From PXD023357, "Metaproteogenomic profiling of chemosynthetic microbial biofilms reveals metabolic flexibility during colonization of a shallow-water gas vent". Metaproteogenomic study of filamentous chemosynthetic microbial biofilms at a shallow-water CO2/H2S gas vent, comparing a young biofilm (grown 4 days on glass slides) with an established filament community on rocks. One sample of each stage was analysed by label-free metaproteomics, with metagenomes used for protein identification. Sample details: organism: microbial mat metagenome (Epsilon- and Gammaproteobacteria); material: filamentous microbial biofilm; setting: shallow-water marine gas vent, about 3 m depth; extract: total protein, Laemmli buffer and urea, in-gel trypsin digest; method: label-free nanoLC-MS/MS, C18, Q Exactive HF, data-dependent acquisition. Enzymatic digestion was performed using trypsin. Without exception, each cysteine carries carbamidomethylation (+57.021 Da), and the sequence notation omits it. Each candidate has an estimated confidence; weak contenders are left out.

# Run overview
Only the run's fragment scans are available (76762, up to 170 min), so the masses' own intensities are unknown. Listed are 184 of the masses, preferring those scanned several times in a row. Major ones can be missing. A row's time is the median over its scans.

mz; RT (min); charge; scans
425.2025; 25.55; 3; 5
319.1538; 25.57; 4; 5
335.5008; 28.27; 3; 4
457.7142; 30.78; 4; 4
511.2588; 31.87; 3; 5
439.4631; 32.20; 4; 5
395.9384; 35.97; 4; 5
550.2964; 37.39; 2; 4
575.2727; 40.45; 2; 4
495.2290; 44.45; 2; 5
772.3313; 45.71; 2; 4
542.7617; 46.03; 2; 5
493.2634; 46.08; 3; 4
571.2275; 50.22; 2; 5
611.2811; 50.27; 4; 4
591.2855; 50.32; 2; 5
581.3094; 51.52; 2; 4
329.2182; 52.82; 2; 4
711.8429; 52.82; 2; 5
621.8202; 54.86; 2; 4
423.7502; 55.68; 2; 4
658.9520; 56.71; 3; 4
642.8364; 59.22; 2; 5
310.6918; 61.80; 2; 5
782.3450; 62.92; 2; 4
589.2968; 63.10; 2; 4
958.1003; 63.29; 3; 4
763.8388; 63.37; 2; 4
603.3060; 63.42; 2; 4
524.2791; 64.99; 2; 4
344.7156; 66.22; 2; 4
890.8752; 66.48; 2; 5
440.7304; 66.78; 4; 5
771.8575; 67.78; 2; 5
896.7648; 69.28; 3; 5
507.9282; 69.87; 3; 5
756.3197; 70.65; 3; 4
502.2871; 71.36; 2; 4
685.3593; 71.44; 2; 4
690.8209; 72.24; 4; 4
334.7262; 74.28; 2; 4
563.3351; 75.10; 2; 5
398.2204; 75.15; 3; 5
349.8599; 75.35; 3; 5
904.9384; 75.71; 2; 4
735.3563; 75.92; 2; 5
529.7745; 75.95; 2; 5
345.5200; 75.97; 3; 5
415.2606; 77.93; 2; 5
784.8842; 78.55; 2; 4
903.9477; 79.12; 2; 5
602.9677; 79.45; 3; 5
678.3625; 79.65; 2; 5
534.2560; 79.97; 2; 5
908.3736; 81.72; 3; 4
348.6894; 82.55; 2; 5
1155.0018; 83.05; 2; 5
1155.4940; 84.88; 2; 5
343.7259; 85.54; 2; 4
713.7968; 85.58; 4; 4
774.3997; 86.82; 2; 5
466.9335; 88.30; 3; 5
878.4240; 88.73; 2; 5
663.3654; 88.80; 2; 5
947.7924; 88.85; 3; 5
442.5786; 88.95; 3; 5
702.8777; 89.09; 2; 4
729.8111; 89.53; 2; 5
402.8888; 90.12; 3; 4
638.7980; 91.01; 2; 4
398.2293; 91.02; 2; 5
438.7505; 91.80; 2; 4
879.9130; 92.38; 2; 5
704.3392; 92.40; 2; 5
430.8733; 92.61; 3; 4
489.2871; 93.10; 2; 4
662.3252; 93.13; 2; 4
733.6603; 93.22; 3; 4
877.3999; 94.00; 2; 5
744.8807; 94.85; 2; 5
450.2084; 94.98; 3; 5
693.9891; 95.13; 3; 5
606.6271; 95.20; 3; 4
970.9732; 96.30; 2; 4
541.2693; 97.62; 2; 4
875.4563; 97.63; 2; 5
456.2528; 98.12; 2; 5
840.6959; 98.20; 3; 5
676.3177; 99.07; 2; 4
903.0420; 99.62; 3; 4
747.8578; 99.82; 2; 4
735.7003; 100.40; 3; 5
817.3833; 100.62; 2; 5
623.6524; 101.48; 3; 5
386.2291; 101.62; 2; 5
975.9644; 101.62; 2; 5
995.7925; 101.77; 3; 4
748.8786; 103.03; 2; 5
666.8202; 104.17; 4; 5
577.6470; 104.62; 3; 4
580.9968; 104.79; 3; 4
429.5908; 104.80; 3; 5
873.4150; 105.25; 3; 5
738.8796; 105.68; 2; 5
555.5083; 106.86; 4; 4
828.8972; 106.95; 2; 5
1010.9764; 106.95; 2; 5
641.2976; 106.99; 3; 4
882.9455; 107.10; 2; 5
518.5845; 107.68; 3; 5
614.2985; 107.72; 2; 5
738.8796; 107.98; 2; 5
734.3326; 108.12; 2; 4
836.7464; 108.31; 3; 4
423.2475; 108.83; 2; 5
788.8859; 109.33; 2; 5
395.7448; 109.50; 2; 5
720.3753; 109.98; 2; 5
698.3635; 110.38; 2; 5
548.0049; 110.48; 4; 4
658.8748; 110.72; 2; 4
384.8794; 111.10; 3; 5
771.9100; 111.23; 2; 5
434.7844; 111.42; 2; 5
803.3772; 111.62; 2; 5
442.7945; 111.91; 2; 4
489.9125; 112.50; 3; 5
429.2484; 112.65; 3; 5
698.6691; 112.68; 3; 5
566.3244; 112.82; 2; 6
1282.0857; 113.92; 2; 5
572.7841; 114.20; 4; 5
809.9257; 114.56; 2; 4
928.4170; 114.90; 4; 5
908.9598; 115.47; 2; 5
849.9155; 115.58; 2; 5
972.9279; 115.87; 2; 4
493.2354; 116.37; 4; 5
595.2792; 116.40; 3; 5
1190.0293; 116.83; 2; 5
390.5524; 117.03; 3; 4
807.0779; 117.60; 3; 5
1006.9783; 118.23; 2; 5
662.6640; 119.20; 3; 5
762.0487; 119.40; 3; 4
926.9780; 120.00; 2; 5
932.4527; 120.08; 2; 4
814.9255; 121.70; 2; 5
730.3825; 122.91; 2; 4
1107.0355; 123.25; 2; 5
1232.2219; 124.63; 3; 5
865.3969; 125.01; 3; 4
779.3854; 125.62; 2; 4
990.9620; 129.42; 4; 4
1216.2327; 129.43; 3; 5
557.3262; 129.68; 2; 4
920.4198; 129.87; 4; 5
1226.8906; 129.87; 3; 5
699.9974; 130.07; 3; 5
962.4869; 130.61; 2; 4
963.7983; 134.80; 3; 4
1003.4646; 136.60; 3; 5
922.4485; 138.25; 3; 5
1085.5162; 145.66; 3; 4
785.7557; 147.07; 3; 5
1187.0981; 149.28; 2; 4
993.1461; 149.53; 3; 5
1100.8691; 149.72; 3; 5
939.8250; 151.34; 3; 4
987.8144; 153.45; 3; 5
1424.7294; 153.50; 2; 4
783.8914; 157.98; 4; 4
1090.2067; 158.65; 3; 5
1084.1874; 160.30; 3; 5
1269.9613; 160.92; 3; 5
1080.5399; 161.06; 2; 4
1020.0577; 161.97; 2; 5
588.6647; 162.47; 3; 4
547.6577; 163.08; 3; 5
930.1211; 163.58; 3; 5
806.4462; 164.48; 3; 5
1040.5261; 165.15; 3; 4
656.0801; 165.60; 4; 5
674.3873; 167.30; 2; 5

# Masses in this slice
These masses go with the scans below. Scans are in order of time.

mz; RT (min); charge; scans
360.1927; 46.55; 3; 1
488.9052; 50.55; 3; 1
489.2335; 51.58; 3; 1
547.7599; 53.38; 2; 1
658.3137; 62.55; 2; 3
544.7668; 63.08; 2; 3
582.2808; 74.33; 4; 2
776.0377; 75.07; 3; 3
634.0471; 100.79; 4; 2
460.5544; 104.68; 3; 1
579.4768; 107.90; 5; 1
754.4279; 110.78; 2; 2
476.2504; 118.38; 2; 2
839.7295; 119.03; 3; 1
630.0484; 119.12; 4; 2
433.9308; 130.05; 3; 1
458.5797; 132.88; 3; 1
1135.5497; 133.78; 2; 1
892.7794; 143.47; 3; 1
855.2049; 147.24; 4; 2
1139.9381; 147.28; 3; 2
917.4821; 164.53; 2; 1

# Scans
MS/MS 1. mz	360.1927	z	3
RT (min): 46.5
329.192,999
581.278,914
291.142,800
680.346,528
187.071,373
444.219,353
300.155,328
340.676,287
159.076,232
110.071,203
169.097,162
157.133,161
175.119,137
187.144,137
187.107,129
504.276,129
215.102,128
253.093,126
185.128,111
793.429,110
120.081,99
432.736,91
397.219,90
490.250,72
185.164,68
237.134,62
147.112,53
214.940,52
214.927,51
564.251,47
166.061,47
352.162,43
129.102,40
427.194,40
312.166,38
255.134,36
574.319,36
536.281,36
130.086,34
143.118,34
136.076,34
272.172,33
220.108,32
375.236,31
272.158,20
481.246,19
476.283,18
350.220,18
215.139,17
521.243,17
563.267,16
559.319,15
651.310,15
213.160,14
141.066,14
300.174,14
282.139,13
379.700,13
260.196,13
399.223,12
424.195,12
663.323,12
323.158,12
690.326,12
Rank 1: AE[Methyl]ALVHDGPR
ID confidence: fairly high
Other contenders: -
Peak annotations:
y3	329.192
y5	581.278
y5++	291.142
y6	680.346
y4	444.219
y6++	340.676
imm(H)	110.071
internal AL-CO	157.133
y1	175.119
a2	187.107
b2	215.102
internal HD	253.093
internal AL	185.128
y7	793.429
y8++	432.736
y7++	397.219
internal LV-CO	185.164
internal VH	237.134
y5-NH3	564.251
internal VHD	352.162
y4-NH3	427.194
y3-NH3	312.166
y2	272.172
internal LVH	350.220
y5-H2O	563.267
internal LV	213.160
y5-H2O++	282.139
b4	399.223
y6-NH3	663.323

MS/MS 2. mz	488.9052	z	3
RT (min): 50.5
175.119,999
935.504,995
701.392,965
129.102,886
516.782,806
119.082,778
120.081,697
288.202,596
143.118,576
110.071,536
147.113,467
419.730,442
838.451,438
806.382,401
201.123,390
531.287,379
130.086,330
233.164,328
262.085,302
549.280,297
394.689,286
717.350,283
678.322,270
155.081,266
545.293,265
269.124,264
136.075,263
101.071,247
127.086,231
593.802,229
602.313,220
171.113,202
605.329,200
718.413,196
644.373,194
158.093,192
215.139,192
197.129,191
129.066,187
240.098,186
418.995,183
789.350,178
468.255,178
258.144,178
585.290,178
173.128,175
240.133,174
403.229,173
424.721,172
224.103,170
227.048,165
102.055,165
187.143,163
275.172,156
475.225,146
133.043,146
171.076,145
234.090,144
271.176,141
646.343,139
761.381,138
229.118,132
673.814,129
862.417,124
Rank 1: TCNGPPHGIQVER
ID confidence: high
Other contenders: -
Peak annotations:
y1	175.119
y8	935.504
y6	701.392
y9++	516.782
imm(H)	110.071
y7++	419.730
y7	838.451
y4	531.287
b2	262.085
y10++	545.293
internal NGP	269.124
imm(Q)	101.071
y11-NH3++	593.802
y11++	602.313
y5	644.373
y1-NH3	158.093
y8++	468.255
y3	403.229
imm(E)	102.055
imm(C(cam))	133.043
a2	234.090
y12-NH3++	673.814

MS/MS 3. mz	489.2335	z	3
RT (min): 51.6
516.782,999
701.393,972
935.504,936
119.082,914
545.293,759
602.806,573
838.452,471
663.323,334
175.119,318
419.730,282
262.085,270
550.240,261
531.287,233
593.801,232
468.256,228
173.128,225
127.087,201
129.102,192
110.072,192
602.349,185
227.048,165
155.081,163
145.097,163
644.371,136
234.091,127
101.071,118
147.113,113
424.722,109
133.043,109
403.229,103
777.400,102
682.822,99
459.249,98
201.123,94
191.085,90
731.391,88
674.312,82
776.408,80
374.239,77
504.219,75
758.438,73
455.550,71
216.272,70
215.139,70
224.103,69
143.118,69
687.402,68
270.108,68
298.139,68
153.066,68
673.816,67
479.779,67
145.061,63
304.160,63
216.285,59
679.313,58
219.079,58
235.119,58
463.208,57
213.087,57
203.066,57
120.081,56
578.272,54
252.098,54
Compared with scan 2, the neutral mass is about 0.98 Da heavier. Recurring here: scan 2's y5, y6, y7, y7++, y8, y8++, y9++ and y10++. Moved by the same mass, divided by the ion's charge: that scan's y11++ to 602.806.
Rank 1: TCN[Deamidated]GPPHGIQVER
ID confidence: high
Other contenders: -
Peak annotations:
y9++	516.782
y6	701.393
y8	935.504
y10++	545.293
y11++	602.806
y7	838.452
y1	175.119
y7++	419.730
b2	262.085
y4	531.287
y11-H2O++	593.801
y8++	468.256
internal GP-CO	127.087
imm(H)	110.072
internal GP	155.081
y5	644.371
a2	234.091
imm(Q)	101.071
imm(C(cam))	133.043
y3	403.229
y12++	682.822
y8-H2O++	459.249
y12-NH3++	674.312
y12+++	455.550
internal N[Deamidated]GP	270.108
y12-H2O++	673.816
y2	304.160
internal PH	235.119

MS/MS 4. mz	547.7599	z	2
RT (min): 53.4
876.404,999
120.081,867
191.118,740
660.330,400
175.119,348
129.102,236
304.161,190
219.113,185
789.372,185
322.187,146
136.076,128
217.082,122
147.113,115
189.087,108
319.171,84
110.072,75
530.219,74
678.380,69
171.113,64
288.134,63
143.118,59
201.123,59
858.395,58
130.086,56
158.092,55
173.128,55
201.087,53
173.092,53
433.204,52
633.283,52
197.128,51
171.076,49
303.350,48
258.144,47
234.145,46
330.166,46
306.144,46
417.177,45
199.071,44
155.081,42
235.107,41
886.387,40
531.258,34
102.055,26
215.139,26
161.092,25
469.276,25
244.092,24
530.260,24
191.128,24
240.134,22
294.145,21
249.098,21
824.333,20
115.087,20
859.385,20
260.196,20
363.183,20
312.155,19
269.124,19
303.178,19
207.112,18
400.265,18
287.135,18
Rank 1: AFSEINEER
ID confidence: fairly high
Other contenders: -
Peak annotations:
y7	876.404
imm(F)	120.081
a2	191.118
y5	660.330
y1	175.119
y2	304.161
b2	219.113
y6	789.372
internal SE	217.082
internal SE-CO	189.087
y4-NH3	530.219
b3-H2O	288.134
y7-H2O	858.395
y1-NH3	158.092
y3	433.204
internal SEI	330.166
b3	306.144
b4-H2O	417.177
internal SE-H2O	199.071
internal FS	235.107
imm(E)	102.055
internal NE	244.092
b5-H2O	530.260
y7-NH3	859.385
internal SEI-H2O	312.155
internal FS-CO	207.112
y2-NH3	287.135

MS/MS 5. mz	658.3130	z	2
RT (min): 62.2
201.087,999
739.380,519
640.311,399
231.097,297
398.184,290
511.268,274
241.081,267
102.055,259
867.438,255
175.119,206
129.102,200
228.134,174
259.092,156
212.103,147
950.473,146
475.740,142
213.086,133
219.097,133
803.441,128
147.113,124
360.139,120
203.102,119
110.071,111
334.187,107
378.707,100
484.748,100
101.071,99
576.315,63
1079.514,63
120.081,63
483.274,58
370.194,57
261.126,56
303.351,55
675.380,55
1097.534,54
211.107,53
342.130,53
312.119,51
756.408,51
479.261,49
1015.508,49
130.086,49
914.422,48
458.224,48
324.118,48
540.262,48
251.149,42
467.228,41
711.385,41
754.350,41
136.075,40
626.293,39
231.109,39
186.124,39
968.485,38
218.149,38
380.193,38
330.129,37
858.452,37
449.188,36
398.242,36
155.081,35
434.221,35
Rank 1: IM[Oxidation]HLEVQTEEA
ID confidence: high
Other contenders: -
Peak annotations:
y2-H2O	201.087
b6	739.380
b5	640.311
internal TE	231.097
b3	398.184
b4	511.268
internal EE-H2O	241.081
imm(E)	102.055
b7	867.438
internal VQ	228.134
internal EE	259.092
b8-H2O	950.473
b8-H2O++	475.740
internal TE-H2O	213.086
y2	219.097
b7-CH4SO	803.441
internal TEE	360.139
internal TE-CO	203.102
imm(H)	110.071
b3-CH4SO	334.187
b8++	484.748
imm(Q)	101.071
b5-CH4SO	576.315
b9-H2O	1079.514
a4	483.274
b6++	370.194
b2	261.126
b6-CH4SO	675.380
b9	1097.534
internal TEE-H2O	342.130
internal HLEV	479.261
internal EVQT	458.224
b9-H2O++	540.262
internal HL	251.149
a6	711.385
b8	968.485
internal HLE	380.193
y3-H2O	330.129
y4	449.188
b7++	434.221

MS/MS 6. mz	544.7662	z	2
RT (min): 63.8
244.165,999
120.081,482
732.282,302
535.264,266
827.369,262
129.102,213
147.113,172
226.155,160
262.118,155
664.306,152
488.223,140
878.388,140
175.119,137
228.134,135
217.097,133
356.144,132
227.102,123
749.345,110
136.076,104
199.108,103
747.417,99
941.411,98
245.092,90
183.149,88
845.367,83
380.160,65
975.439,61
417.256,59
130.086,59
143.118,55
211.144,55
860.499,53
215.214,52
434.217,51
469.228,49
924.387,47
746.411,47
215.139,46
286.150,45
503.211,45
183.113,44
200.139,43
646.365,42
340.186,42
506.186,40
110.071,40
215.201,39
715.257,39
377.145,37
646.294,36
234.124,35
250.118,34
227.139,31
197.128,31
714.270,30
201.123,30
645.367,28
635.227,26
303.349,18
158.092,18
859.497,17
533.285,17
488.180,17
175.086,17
Rank 1: unassigned

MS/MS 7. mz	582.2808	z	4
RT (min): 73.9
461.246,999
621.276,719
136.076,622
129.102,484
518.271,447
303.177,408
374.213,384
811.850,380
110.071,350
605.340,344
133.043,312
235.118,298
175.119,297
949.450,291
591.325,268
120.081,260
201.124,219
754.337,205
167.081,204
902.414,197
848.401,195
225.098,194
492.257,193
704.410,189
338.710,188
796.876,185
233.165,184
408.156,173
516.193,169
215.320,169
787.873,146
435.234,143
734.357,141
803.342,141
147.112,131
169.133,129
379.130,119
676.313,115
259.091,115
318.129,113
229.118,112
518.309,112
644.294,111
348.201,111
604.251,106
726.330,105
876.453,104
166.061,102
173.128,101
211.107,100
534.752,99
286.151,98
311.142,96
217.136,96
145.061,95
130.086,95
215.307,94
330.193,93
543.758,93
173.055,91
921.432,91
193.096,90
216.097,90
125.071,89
Rank 1: not identified

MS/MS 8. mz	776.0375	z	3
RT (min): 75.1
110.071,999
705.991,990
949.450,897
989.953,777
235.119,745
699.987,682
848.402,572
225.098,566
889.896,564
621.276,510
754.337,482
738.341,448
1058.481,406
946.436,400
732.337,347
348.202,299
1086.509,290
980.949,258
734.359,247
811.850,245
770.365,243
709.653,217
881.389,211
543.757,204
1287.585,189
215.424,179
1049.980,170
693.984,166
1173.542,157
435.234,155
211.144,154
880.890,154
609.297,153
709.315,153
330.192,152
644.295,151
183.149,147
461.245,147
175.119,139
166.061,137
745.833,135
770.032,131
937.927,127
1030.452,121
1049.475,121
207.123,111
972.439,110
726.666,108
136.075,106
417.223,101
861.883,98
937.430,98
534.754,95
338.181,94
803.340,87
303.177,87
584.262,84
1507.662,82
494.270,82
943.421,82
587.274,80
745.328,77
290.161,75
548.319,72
Rank 1: none found

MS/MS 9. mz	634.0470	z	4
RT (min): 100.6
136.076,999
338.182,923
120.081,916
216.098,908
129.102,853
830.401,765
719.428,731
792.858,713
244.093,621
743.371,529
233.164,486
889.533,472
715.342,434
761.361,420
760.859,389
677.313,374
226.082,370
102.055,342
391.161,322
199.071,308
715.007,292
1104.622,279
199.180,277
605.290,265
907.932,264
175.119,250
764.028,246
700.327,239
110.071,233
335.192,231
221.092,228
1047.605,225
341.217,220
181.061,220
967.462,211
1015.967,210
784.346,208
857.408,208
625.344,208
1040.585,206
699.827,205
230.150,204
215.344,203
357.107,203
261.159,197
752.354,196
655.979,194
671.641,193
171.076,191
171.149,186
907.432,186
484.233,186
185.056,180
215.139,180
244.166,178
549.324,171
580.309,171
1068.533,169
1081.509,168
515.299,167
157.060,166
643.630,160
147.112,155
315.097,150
Rank 1: NEFLTDTKGEGIM[Oxidation]NHSYLEYR
ID confidence: high
Other contenders: -
Peak annotations:
imm(Y)	136.076
y2	338.182
imm(F)	120.081
a2	216.098
y6	830.401
y13++	792.858
b2	244.093
y5	743.371
internal FL-CO	233.164
y18+++ isotope	715.342
y13-CH4SO++ isotope	761.361
y13-CH4SO++	760.859
y17+++	677.313
b2-H2O	226.082
imm(E)	102.055
b3	391.161
y18+++	715.007
b5	605.290
y15++ isotope	907.932
y1	175.119
y19+++	764.028
y11++ isotope	700.327
imm(H)	110.071
y7	967.462
y13-NH3++	784.346
y11++	699.827
internal TK	230.150
internal FL	261.159
y15++	907.432
y7++	484.233
internal LT	215.139
y4	580.309
y8	1081.509
y16+++	643.630

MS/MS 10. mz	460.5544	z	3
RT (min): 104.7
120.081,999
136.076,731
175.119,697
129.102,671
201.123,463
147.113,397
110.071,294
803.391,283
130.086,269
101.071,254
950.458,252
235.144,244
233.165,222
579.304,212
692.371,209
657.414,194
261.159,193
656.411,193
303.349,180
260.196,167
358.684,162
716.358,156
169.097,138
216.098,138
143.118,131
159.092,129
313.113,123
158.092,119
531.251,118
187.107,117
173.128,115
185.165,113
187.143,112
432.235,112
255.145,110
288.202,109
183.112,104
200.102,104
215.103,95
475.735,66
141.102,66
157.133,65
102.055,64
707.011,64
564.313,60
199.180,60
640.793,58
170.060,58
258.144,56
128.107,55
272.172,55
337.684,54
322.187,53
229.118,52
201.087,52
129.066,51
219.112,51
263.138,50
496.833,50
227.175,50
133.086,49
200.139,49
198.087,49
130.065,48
Rank 1: VDSQFSHFAWR
ID confidence: high
Other contenders: -
Peak annotations:
imm(F)	120.081
y1	175.119
imm(H)	110.071
y6	803.391
imm(Q)	101.071
y7	950.458
y4	579.304
y5++	358.684
y5	716.358
imm(W)	159.092
y1-NH3	158.092
y8-NH3++	531.251
a2	187.107
y3	432.235
b2	215.103
y7++	475.735
y10++	640.793

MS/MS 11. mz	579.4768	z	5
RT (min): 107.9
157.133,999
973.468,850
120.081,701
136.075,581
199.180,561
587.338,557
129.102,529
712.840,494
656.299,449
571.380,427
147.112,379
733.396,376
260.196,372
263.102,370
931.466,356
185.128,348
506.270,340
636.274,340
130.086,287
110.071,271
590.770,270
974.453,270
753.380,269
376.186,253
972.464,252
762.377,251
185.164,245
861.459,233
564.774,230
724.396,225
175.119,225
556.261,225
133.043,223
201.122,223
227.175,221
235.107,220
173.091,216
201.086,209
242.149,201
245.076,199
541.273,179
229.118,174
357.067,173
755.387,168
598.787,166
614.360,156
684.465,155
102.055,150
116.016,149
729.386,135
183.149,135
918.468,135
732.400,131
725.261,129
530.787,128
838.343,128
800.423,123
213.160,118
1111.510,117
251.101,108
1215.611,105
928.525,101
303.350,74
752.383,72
Rank 1: FDIVQNHE[Methyl]NCVVIDDYGHHPTEIK
ID confidence: medium
Other contenders: -
Peak annotations:
imm(F)	120.081
imm(Y)	136.075
y5	587.338
y1-H2O	129.102
y12++	712.840
y11++	656.299
y1	147.112
y2	260.196
b2	263.102
b10++	636.274
y1-NH3	130.086
imm(H)	110.071
b3	376.186
y13++	762.377
internal IV-CO	185.164
y7	861.459
y6	724.396
b9++	556.261
imm(C(cam))	133.043
internal DI-CO	201.122
a2	235.107
y9++	541.273
internal DI	229.118
y10++	598.787
imm(E)	102.055
y8	918.468
internal IV	213.160
b9	1111.510

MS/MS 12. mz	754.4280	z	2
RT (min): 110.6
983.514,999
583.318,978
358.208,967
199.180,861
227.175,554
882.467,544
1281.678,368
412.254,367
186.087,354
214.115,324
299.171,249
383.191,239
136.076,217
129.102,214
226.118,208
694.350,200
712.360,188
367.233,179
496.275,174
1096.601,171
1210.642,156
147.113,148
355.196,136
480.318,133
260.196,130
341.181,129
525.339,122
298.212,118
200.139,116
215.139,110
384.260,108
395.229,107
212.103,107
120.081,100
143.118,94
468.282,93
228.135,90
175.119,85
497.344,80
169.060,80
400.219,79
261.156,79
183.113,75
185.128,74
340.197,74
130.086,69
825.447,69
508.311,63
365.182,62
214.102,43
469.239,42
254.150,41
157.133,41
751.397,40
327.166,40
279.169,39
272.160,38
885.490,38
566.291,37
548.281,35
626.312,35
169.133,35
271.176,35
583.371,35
Rank 1: LIANITGIEPQPNK
ID confidence: high
Other contenders: -
Peak annotations:
y9	983.514
y5	583.318
y3	358.208
a2	199.180
b2	227.175
y8	882.467
y12	1281.678
b4	412.254
internal AN	186.087
internal IAN	299.171
y1-H2O	129.102
internal PQ	226.118
y6-H2O	694.350
y6	712.360
y10	1096.601
y11	1210.642
y1	147.113
y3-NH3	341.181
b5	525.339
b3	298.212
internal NI-CO	200.139
internal IT	215.139
a4	384.260
b4-NH3	395.229
internal PN	212.103
internal NI	228.135
a5	497.344
internal ANIT	400.219
y2	261.156
internal IA	185.128
y3-H2O	340.197
y1-NH3	130.086
y7	825.447
b5-NH3	508.311
y4-NH3	469.239
internal ITG-H2O	254.150
internal IA-CO	157.133
internal ITG	272.160
y5-NH3	566.291

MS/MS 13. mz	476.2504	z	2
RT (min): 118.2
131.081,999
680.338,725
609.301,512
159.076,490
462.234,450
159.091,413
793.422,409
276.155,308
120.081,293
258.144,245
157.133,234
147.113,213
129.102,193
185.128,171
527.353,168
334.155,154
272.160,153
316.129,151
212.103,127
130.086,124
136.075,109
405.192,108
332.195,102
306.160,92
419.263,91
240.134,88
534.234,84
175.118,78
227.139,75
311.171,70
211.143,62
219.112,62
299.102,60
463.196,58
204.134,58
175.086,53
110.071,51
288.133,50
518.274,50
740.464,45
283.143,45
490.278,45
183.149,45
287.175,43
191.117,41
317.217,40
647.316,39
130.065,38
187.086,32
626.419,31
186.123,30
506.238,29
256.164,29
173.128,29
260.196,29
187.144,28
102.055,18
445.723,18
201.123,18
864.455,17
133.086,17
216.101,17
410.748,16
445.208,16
Rank 1: SALAFWEK
ID confidence: high
Other contenders: -
Peak annotations:
a2	131.081
y5	680.338
y4	609.301
b2	159.076
y3	462.234
imm(W)	159.091
y6	793.422
y2	276.155
imm(F)	120.081
y2-H2O	258.144
internal AL-CO	157.133
y1	147.113
y1-H2O	129.102
internal AL	185.128
internal FW	334.155
b3	272.160
internal WE	316.129
y1-NH3	130.086
internal AFW	405.192
internal LAF	332.195
internal FW-CO	306.160
internal AFWE	534.234
internal AF	219.112
internal FWE	463.196
internal WE-CO	288.133
internal LAFW	518.274
internal AF-CO	191.117
internal ALA	256.164
imm(E)	102.055
y7	864.455
y3-NH3	445.208
Probable second peptide in the scan: LPNVPLVAK, 2+, precursor 475.81. Ions: b2 211.143, y3 317.217, y5 527.353, y6 626.419, y7 740.464

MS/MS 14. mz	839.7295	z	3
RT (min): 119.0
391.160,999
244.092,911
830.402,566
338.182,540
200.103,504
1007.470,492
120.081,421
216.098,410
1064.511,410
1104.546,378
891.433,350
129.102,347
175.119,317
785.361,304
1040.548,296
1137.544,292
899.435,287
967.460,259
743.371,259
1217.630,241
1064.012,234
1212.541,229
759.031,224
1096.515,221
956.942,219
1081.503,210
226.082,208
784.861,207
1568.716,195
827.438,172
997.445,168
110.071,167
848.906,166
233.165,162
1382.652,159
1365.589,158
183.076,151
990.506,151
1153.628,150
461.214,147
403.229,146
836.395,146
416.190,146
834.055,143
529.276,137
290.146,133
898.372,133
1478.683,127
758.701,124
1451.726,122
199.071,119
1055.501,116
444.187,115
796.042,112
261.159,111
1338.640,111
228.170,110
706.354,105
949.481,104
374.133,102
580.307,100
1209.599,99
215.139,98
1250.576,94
Compared with scan 9, this peptide measures about 15.99 Da lighter. Shared peaks include that scan's b3, y1, y2, y4, y5, y6, y7 and y8. Shifted by that mass, divided by the ion's charge: scan 9's y13++ to 784.861, y15++ to 899.435, y19+++ to 758.701.
Rank 1: NEFLTDTKGEGIMNHSYLEYR
ID confidence: high
Other contenders: -
Peak annotations:
b3	391.160
b2	244.092
y6	830.402
y2	338.182
y17++	1007.470
imm(F)	120.081
a2	216.098
y18++ isotope	1064.511
y1	175.119
y13++ isotope	785.361
y19++	1137.544
y15++	899.435
y7	967.460
y5	743.371
y18++	1064.012
y9	1212.541
y19+++ isotope	759.031
y16++	956.942
y8	1081.503
b2-H2O	226.082
y13++	784.861
y13	1568.716
imm(H)	110.071
y14++	848.906
internal FL-CO	233.165
y11	1382.652
parent-NH3+++	834.055
y19+++	758.701
y18-NH3++	1055.501
internal FL	261.159
b3-NH3	374.133
y4	580.307
internal LT	215.139
Probable second peptide in the scan: AGANFLNVNQM[Oxidation]VIDR, 2+, precursor 839.42. Ions: b3 200.103, y2 290.146, y3 403.229, b5 461.214, y7 891.433, y8 990.506, y9 1104.546, y10 1217.630

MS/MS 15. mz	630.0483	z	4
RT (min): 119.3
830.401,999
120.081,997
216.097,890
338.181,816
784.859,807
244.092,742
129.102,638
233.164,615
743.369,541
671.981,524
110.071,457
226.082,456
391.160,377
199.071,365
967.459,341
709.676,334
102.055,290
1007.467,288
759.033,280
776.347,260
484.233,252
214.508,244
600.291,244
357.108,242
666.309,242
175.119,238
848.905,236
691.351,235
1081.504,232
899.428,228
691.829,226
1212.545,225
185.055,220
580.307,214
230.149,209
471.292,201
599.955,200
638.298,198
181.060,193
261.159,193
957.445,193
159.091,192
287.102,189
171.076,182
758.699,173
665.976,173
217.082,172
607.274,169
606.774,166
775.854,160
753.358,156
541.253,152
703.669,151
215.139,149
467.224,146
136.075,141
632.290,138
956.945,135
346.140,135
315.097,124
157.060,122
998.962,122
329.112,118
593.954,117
The same neutral mass as scan 14, at another charge and at about the same time. The peaks in common include that scan's y8, y9, y13++, y14++, y15++, y16++, y17++ and y19+++.
Rank 1: NEFLTDTKGEGIMNHSYLEYR
ID confidence: high
Other contenders: -
Peak annotations:
y6	830.401
imm(F)	120.081
a2	216.097
y2	338.181
y13++	784.859
b2	244.092
internal FL-CO	233.164
y5	743.369
y17+++	671.981
imm(H)	110.071
b2-H2O	226.082
b3	391.160
internal TD-H2O	199.071
y7	967.459
y18+++	709.676
imm(E)	102.055
y17++	1007.467
y19+++ isotope	759.033
y13-NH3++	776.347
y7++	484.233
y15+++ isotope	600.291
y1	175.119
y14++	848.905
y8	1081.504
y15++	899.428
y11++	691.829
y9	1212.545
y4	580.307
internal TK	230.149
y15+++	599.955
y16+++	638.298
internal FL	261.159
y16++ isotope	957.445
y19+++	758.699
internal TD	217.082
y9++ isotope	607.274
y9++	606.774
b14++	775.854
y8++	541.253
internal LT	215.139
y3	467.224
imm(Y)	136.075
y16++	956.945
y17-NH3++	998.962

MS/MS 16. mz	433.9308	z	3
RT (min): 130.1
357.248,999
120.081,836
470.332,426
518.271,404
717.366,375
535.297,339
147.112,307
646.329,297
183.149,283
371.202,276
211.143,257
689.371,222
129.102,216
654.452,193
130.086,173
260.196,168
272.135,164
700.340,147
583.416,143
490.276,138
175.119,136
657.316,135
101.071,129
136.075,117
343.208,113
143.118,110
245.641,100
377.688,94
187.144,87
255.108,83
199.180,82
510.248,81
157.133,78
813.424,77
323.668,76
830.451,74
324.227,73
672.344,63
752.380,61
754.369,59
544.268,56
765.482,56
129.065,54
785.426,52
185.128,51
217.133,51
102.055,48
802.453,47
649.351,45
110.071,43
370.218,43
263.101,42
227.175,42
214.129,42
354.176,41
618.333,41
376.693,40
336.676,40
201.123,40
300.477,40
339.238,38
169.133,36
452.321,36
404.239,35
Rank 1: DRVFQAILPLK
ID confidence: high
Other contenders: -
Peak annotations:
y3	357.248
imm(F)	120.081
y4	470.332
b4	518.271
b6	717.366
y1	147.112
b5	646.329
internal LP-CO	183.149
b3	371.202
internal LP	211.143
a6	689.371
y1-H2O	129.102
y6	654.452
y1-NH3	130.086
y2	260.196
b2	272.135
b6-NH3	700.340
y5	583.416
a4	490.276
imm(Q)	101.071
a3	343.208
b2-NH3	255.108
internal IL-CO	199.180
internal AI-CO	157.133
b7-NH3	813.424
b5++	323.668
b7	830.451
internal ILP	324.227
y7-NH3	765.482
internal AI	185.128
a7	802.453
internal IL	227.175
b3-NH3	354.176
a5	618.333
y3-H2O	339.238
y4-H2O	452.321

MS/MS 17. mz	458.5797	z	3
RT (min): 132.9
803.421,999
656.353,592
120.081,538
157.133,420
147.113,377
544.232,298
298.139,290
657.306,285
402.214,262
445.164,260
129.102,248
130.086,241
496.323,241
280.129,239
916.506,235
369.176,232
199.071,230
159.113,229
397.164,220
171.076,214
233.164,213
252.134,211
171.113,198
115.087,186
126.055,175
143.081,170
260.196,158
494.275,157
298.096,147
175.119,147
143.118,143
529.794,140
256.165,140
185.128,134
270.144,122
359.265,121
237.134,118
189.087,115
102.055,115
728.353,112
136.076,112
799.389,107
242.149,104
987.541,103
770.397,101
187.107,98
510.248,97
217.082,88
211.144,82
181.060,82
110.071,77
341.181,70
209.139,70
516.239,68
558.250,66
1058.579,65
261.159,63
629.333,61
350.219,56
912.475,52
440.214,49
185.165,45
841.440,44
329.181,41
Rank 1: ESVAALFCHVIK
ID confidence: high
Other contenders: -
Peak annotations:
y6	803.421
y5	656.353
imm(F)	120.081
internal AL-CO	157.133
y1	147.113
internal FCHV	544.232
b3-H2O	298.139
y6++	402.214
internal FCH	445.164
y1-H2O	129.102
y1-NH3	130.086
y4	496.323
y7	916.506
b4-H2O	369.176
b2-H2O	199.071
internal SV-CO	159.113
internal CHV	397.164
internal LF-CO	233.164
internal VA	171.113
internal AA-CO	115.087
internal AA	143.081
y2	260.196
y8++	494.275
internal CH	298.096
internal VA-CO	143.118
y9++	529.794
internal AAL	256.165
internal AL	185.128
y3	359.265
internal HV	237.134
a2	189.087
a1	102.055
internal VAA	242.149
y8	987.541
internal SV	187.107
internal CHVI	510.248
b2	217.082
imm(H)	110.071
internal HV-CO	209.139
internal LFCH	558.250
y9	1058.579
internal LF	261.159
internal HVI	350.219
b5-H2O	440.214
internal SVAA	329.181

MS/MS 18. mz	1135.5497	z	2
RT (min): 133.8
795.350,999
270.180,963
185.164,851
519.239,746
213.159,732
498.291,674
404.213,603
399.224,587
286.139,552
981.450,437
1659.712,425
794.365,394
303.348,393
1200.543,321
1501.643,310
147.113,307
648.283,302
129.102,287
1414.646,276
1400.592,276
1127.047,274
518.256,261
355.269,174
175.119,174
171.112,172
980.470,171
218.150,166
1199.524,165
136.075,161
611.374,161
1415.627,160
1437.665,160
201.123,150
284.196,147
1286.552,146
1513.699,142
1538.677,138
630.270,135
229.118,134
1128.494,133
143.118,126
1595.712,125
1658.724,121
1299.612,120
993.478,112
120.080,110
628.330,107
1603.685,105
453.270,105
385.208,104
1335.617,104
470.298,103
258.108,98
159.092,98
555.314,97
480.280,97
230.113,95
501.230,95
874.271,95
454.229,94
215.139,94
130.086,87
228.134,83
Rank 1: VLGIDLGTTNSAM[Oxidation]SVFEN[Deamidated]GEAK
ID confidence: high
Other contenders: -
Peak annotations:
y7	795.350
b3	270.180
a2	185.164
y5	519.239
b2	213.159
b5	498.291
y4	404.213
internal LGID	399.224
internal GID	286.139
y9	981.450
y16	1659.712
y14	1501.643
y1	147.113
y6	648.283
y1-H2O	129.102
y13	1400.592
internal LG	171.112
y2	218.150
y11	1199.524
b6	611.374
y2-NH3	201.123
internal LGI	284.196
y12	1286.552
y6-H2O	630.270
internal ID	229.118
y10	1128.494
internal LG-CO	143.118
y16-CH4SO	1595.712
imm(F)	120.080
a5	470.298
internal GEA	258.108
b5-H2O	480.280
y5-H2O	501.230
y1-NH3	130.086

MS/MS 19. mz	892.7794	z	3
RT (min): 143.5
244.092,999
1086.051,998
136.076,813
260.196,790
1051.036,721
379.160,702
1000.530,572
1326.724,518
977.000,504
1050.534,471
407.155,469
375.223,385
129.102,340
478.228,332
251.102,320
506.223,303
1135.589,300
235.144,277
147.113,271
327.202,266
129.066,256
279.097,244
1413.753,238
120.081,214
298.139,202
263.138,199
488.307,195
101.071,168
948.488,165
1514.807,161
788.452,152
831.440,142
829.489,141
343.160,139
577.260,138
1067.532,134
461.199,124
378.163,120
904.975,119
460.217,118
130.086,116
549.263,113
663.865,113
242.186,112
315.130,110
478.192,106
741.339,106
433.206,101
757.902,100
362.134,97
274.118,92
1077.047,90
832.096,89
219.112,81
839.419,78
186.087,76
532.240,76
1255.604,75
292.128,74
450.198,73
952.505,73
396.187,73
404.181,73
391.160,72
Rank 1: GADYVAFGSFFASPTKP[Oxidation]DSNIIDLK
ID confidence: very low
Other contenders: GADYVAFGSFFASP[Oxidation]TKPDSNIIDLK, very low
Positional isomers that this scan does not fully resolve.
Peak annotations for the leading candidate:
b3	244.092
y20++	1086.051
imm(Y)	136.076
y2	260.196
y19++ isotope	1051.036
a4	379.160
y18++	977.000
y19++	1050.534
b4	407.155
y3	375.223
y1-H2O	129.102
a5	478.228
internal DY-CO	251.102
b5	506.223
y21++	1135.589
internal YV-CO	235.144
y1	147.113
internal PTK	327.202
b2	129.066
internal DY	279.097
imm(F)	120.081
internal YV	263.138
y4	488.307
a2	101.071
y17++	948.488
y14	1514.807
y15++	831.440
b6	577.260
internal DYV	378.163
y16++	904.975
y1-NH3	130.086
a6	549.263
y2-H2O	242.186
y14++	757.902
internal FGS-H2O	274.118
y20-H2O++	1077.047
internal AF	219.112
internal FGS	292.128

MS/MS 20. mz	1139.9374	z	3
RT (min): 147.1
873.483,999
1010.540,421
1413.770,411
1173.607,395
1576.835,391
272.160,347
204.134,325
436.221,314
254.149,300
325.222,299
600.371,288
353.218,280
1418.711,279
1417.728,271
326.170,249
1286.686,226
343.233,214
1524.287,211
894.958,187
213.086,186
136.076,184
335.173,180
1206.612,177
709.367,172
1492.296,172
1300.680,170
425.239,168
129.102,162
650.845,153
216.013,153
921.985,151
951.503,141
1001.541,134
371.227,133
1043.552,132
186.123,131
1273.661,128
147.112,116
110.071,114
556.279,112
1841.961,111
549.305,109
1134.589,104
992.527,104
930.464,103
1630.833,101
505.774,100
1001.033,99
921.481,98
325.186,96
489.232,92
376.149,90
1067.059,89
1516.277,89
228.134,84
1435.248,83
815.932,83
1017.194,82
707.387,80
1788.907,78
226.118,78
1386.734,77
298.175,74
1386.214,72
Rank 1: no confident match

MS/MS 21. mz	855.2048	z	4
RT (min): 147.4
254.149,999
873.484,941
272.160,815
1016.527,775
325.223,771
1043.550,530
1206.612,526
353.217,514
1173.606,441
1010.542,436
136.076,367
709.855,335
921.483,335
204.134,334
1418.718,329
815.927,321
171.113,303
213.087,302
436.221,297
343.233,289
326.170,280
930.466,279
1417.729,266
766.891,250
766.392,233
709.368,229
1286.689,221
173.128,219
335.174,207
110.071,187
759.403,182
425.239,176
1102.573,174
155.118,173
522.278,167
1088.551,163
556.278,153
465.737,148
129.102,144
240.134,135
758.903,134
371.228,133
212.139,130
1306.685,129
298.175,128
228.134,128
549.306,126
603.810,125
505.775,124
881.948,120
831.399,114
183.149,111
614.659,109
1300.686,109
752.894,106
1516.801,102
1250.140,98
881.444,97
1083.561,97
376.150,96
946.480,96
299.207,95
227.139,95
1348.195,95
Rank 1: unassigned

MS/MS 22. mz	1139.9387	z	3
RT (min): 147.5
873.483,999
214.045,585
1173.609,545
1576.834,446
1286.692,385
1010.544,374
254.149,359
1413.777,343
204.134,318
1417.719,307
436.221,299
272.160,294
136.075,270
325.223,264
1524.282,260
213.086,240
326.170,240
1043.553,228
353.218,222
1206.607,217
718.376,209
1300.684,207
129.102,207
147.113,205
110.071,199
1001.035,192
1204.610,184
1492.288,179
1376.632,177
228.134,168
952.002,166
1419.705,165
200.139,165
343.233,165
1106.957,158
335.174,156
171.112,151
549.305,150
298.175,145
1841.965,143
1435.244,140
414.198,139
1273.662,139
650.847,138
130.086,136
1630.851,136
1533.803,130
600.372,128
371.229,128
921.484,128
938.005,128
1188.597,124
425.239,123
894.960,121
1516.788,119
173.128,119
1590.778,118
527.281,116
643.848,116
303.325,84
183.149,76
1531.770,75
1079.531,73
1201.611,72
Rank 1: unknown

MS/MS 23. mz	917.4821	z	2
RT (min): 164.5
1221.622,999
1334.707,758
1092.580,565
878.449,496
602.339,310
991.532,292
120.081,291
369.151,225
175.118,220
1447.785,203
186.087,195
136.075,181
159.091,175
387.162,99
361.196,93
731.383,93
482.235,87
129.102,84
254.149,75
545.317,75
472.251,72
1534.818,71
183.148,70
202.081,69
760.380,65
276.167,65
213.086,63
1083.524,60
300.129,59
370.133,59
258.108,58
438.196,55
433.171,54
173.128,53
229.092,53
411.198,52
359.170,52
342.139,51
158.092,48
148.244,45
Rank 1: ANNSLIETLFEGAIWR
ID confidence: high
Other contenders: -
Peak annotations:
y10	1221.622
y11	1334.707
y9	1092.580
y7	878.449
y5	602.339
y8	991.532
imm(F)	120.081
b4-H2O	369.151
y1	175.118
y12	1447.785
b2	186.087
imm(W)	159.091
b4	387.162
y2	361.196
y6	731.383
b5-H2O	482.235
y4	545.317
y13	1534.818
internal NS	202.081
b3	300.129
b4-NH3	370.133
internal EGA	258.108
internal NN	229.092
a2	158.092

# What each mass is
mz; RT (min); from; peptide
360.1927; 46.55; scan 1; AE[Methyl]ALVHDGPR
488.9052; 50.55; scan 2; TCNGPPHGIQVER
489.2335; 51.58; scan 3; TCN[Deamidated]GPPHGIQVER
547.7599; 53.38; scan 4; AFSEINEER
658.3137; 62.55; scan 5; IM[Oxidation]HLEVQTEEA
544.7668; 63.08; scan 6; no label
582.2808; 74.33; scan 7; no label
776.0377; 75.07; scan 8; no label
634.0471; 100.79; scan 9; NEFLTDTKGEGIM[Oxidation]NHSYLEYR
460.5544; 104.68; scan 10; VDSQFSHFAWR
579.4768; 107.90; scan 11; FDIVQNHE[Methyl]NCVVIDDYGHHPTEIK (uncertain)
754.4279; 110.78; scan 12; LIANITGIEPQPNK
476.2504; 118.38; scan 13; SALAFWEK
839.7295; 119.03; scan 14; NEFLTDTKGEGIMNHSYLEYR
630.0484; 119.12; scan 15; NEFLTDTKGEGIMNHSYLEYR
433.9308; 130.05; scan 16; DRVFQAILPLK
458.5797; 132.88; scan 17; ESVAALFCHVIK
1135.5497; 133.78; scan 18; VLGIDLGTTNSAM[Oxidation]SVFEN[Deamidated]GEAK
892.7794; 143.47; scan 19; GADYVAFGSFFASPTKP[Oxidation]DSNIIDLK (only a guess)
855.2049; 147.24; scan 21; no label
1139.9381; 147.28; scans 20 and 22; no label
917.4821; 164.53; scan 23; ANNSLIETLFEGAIWR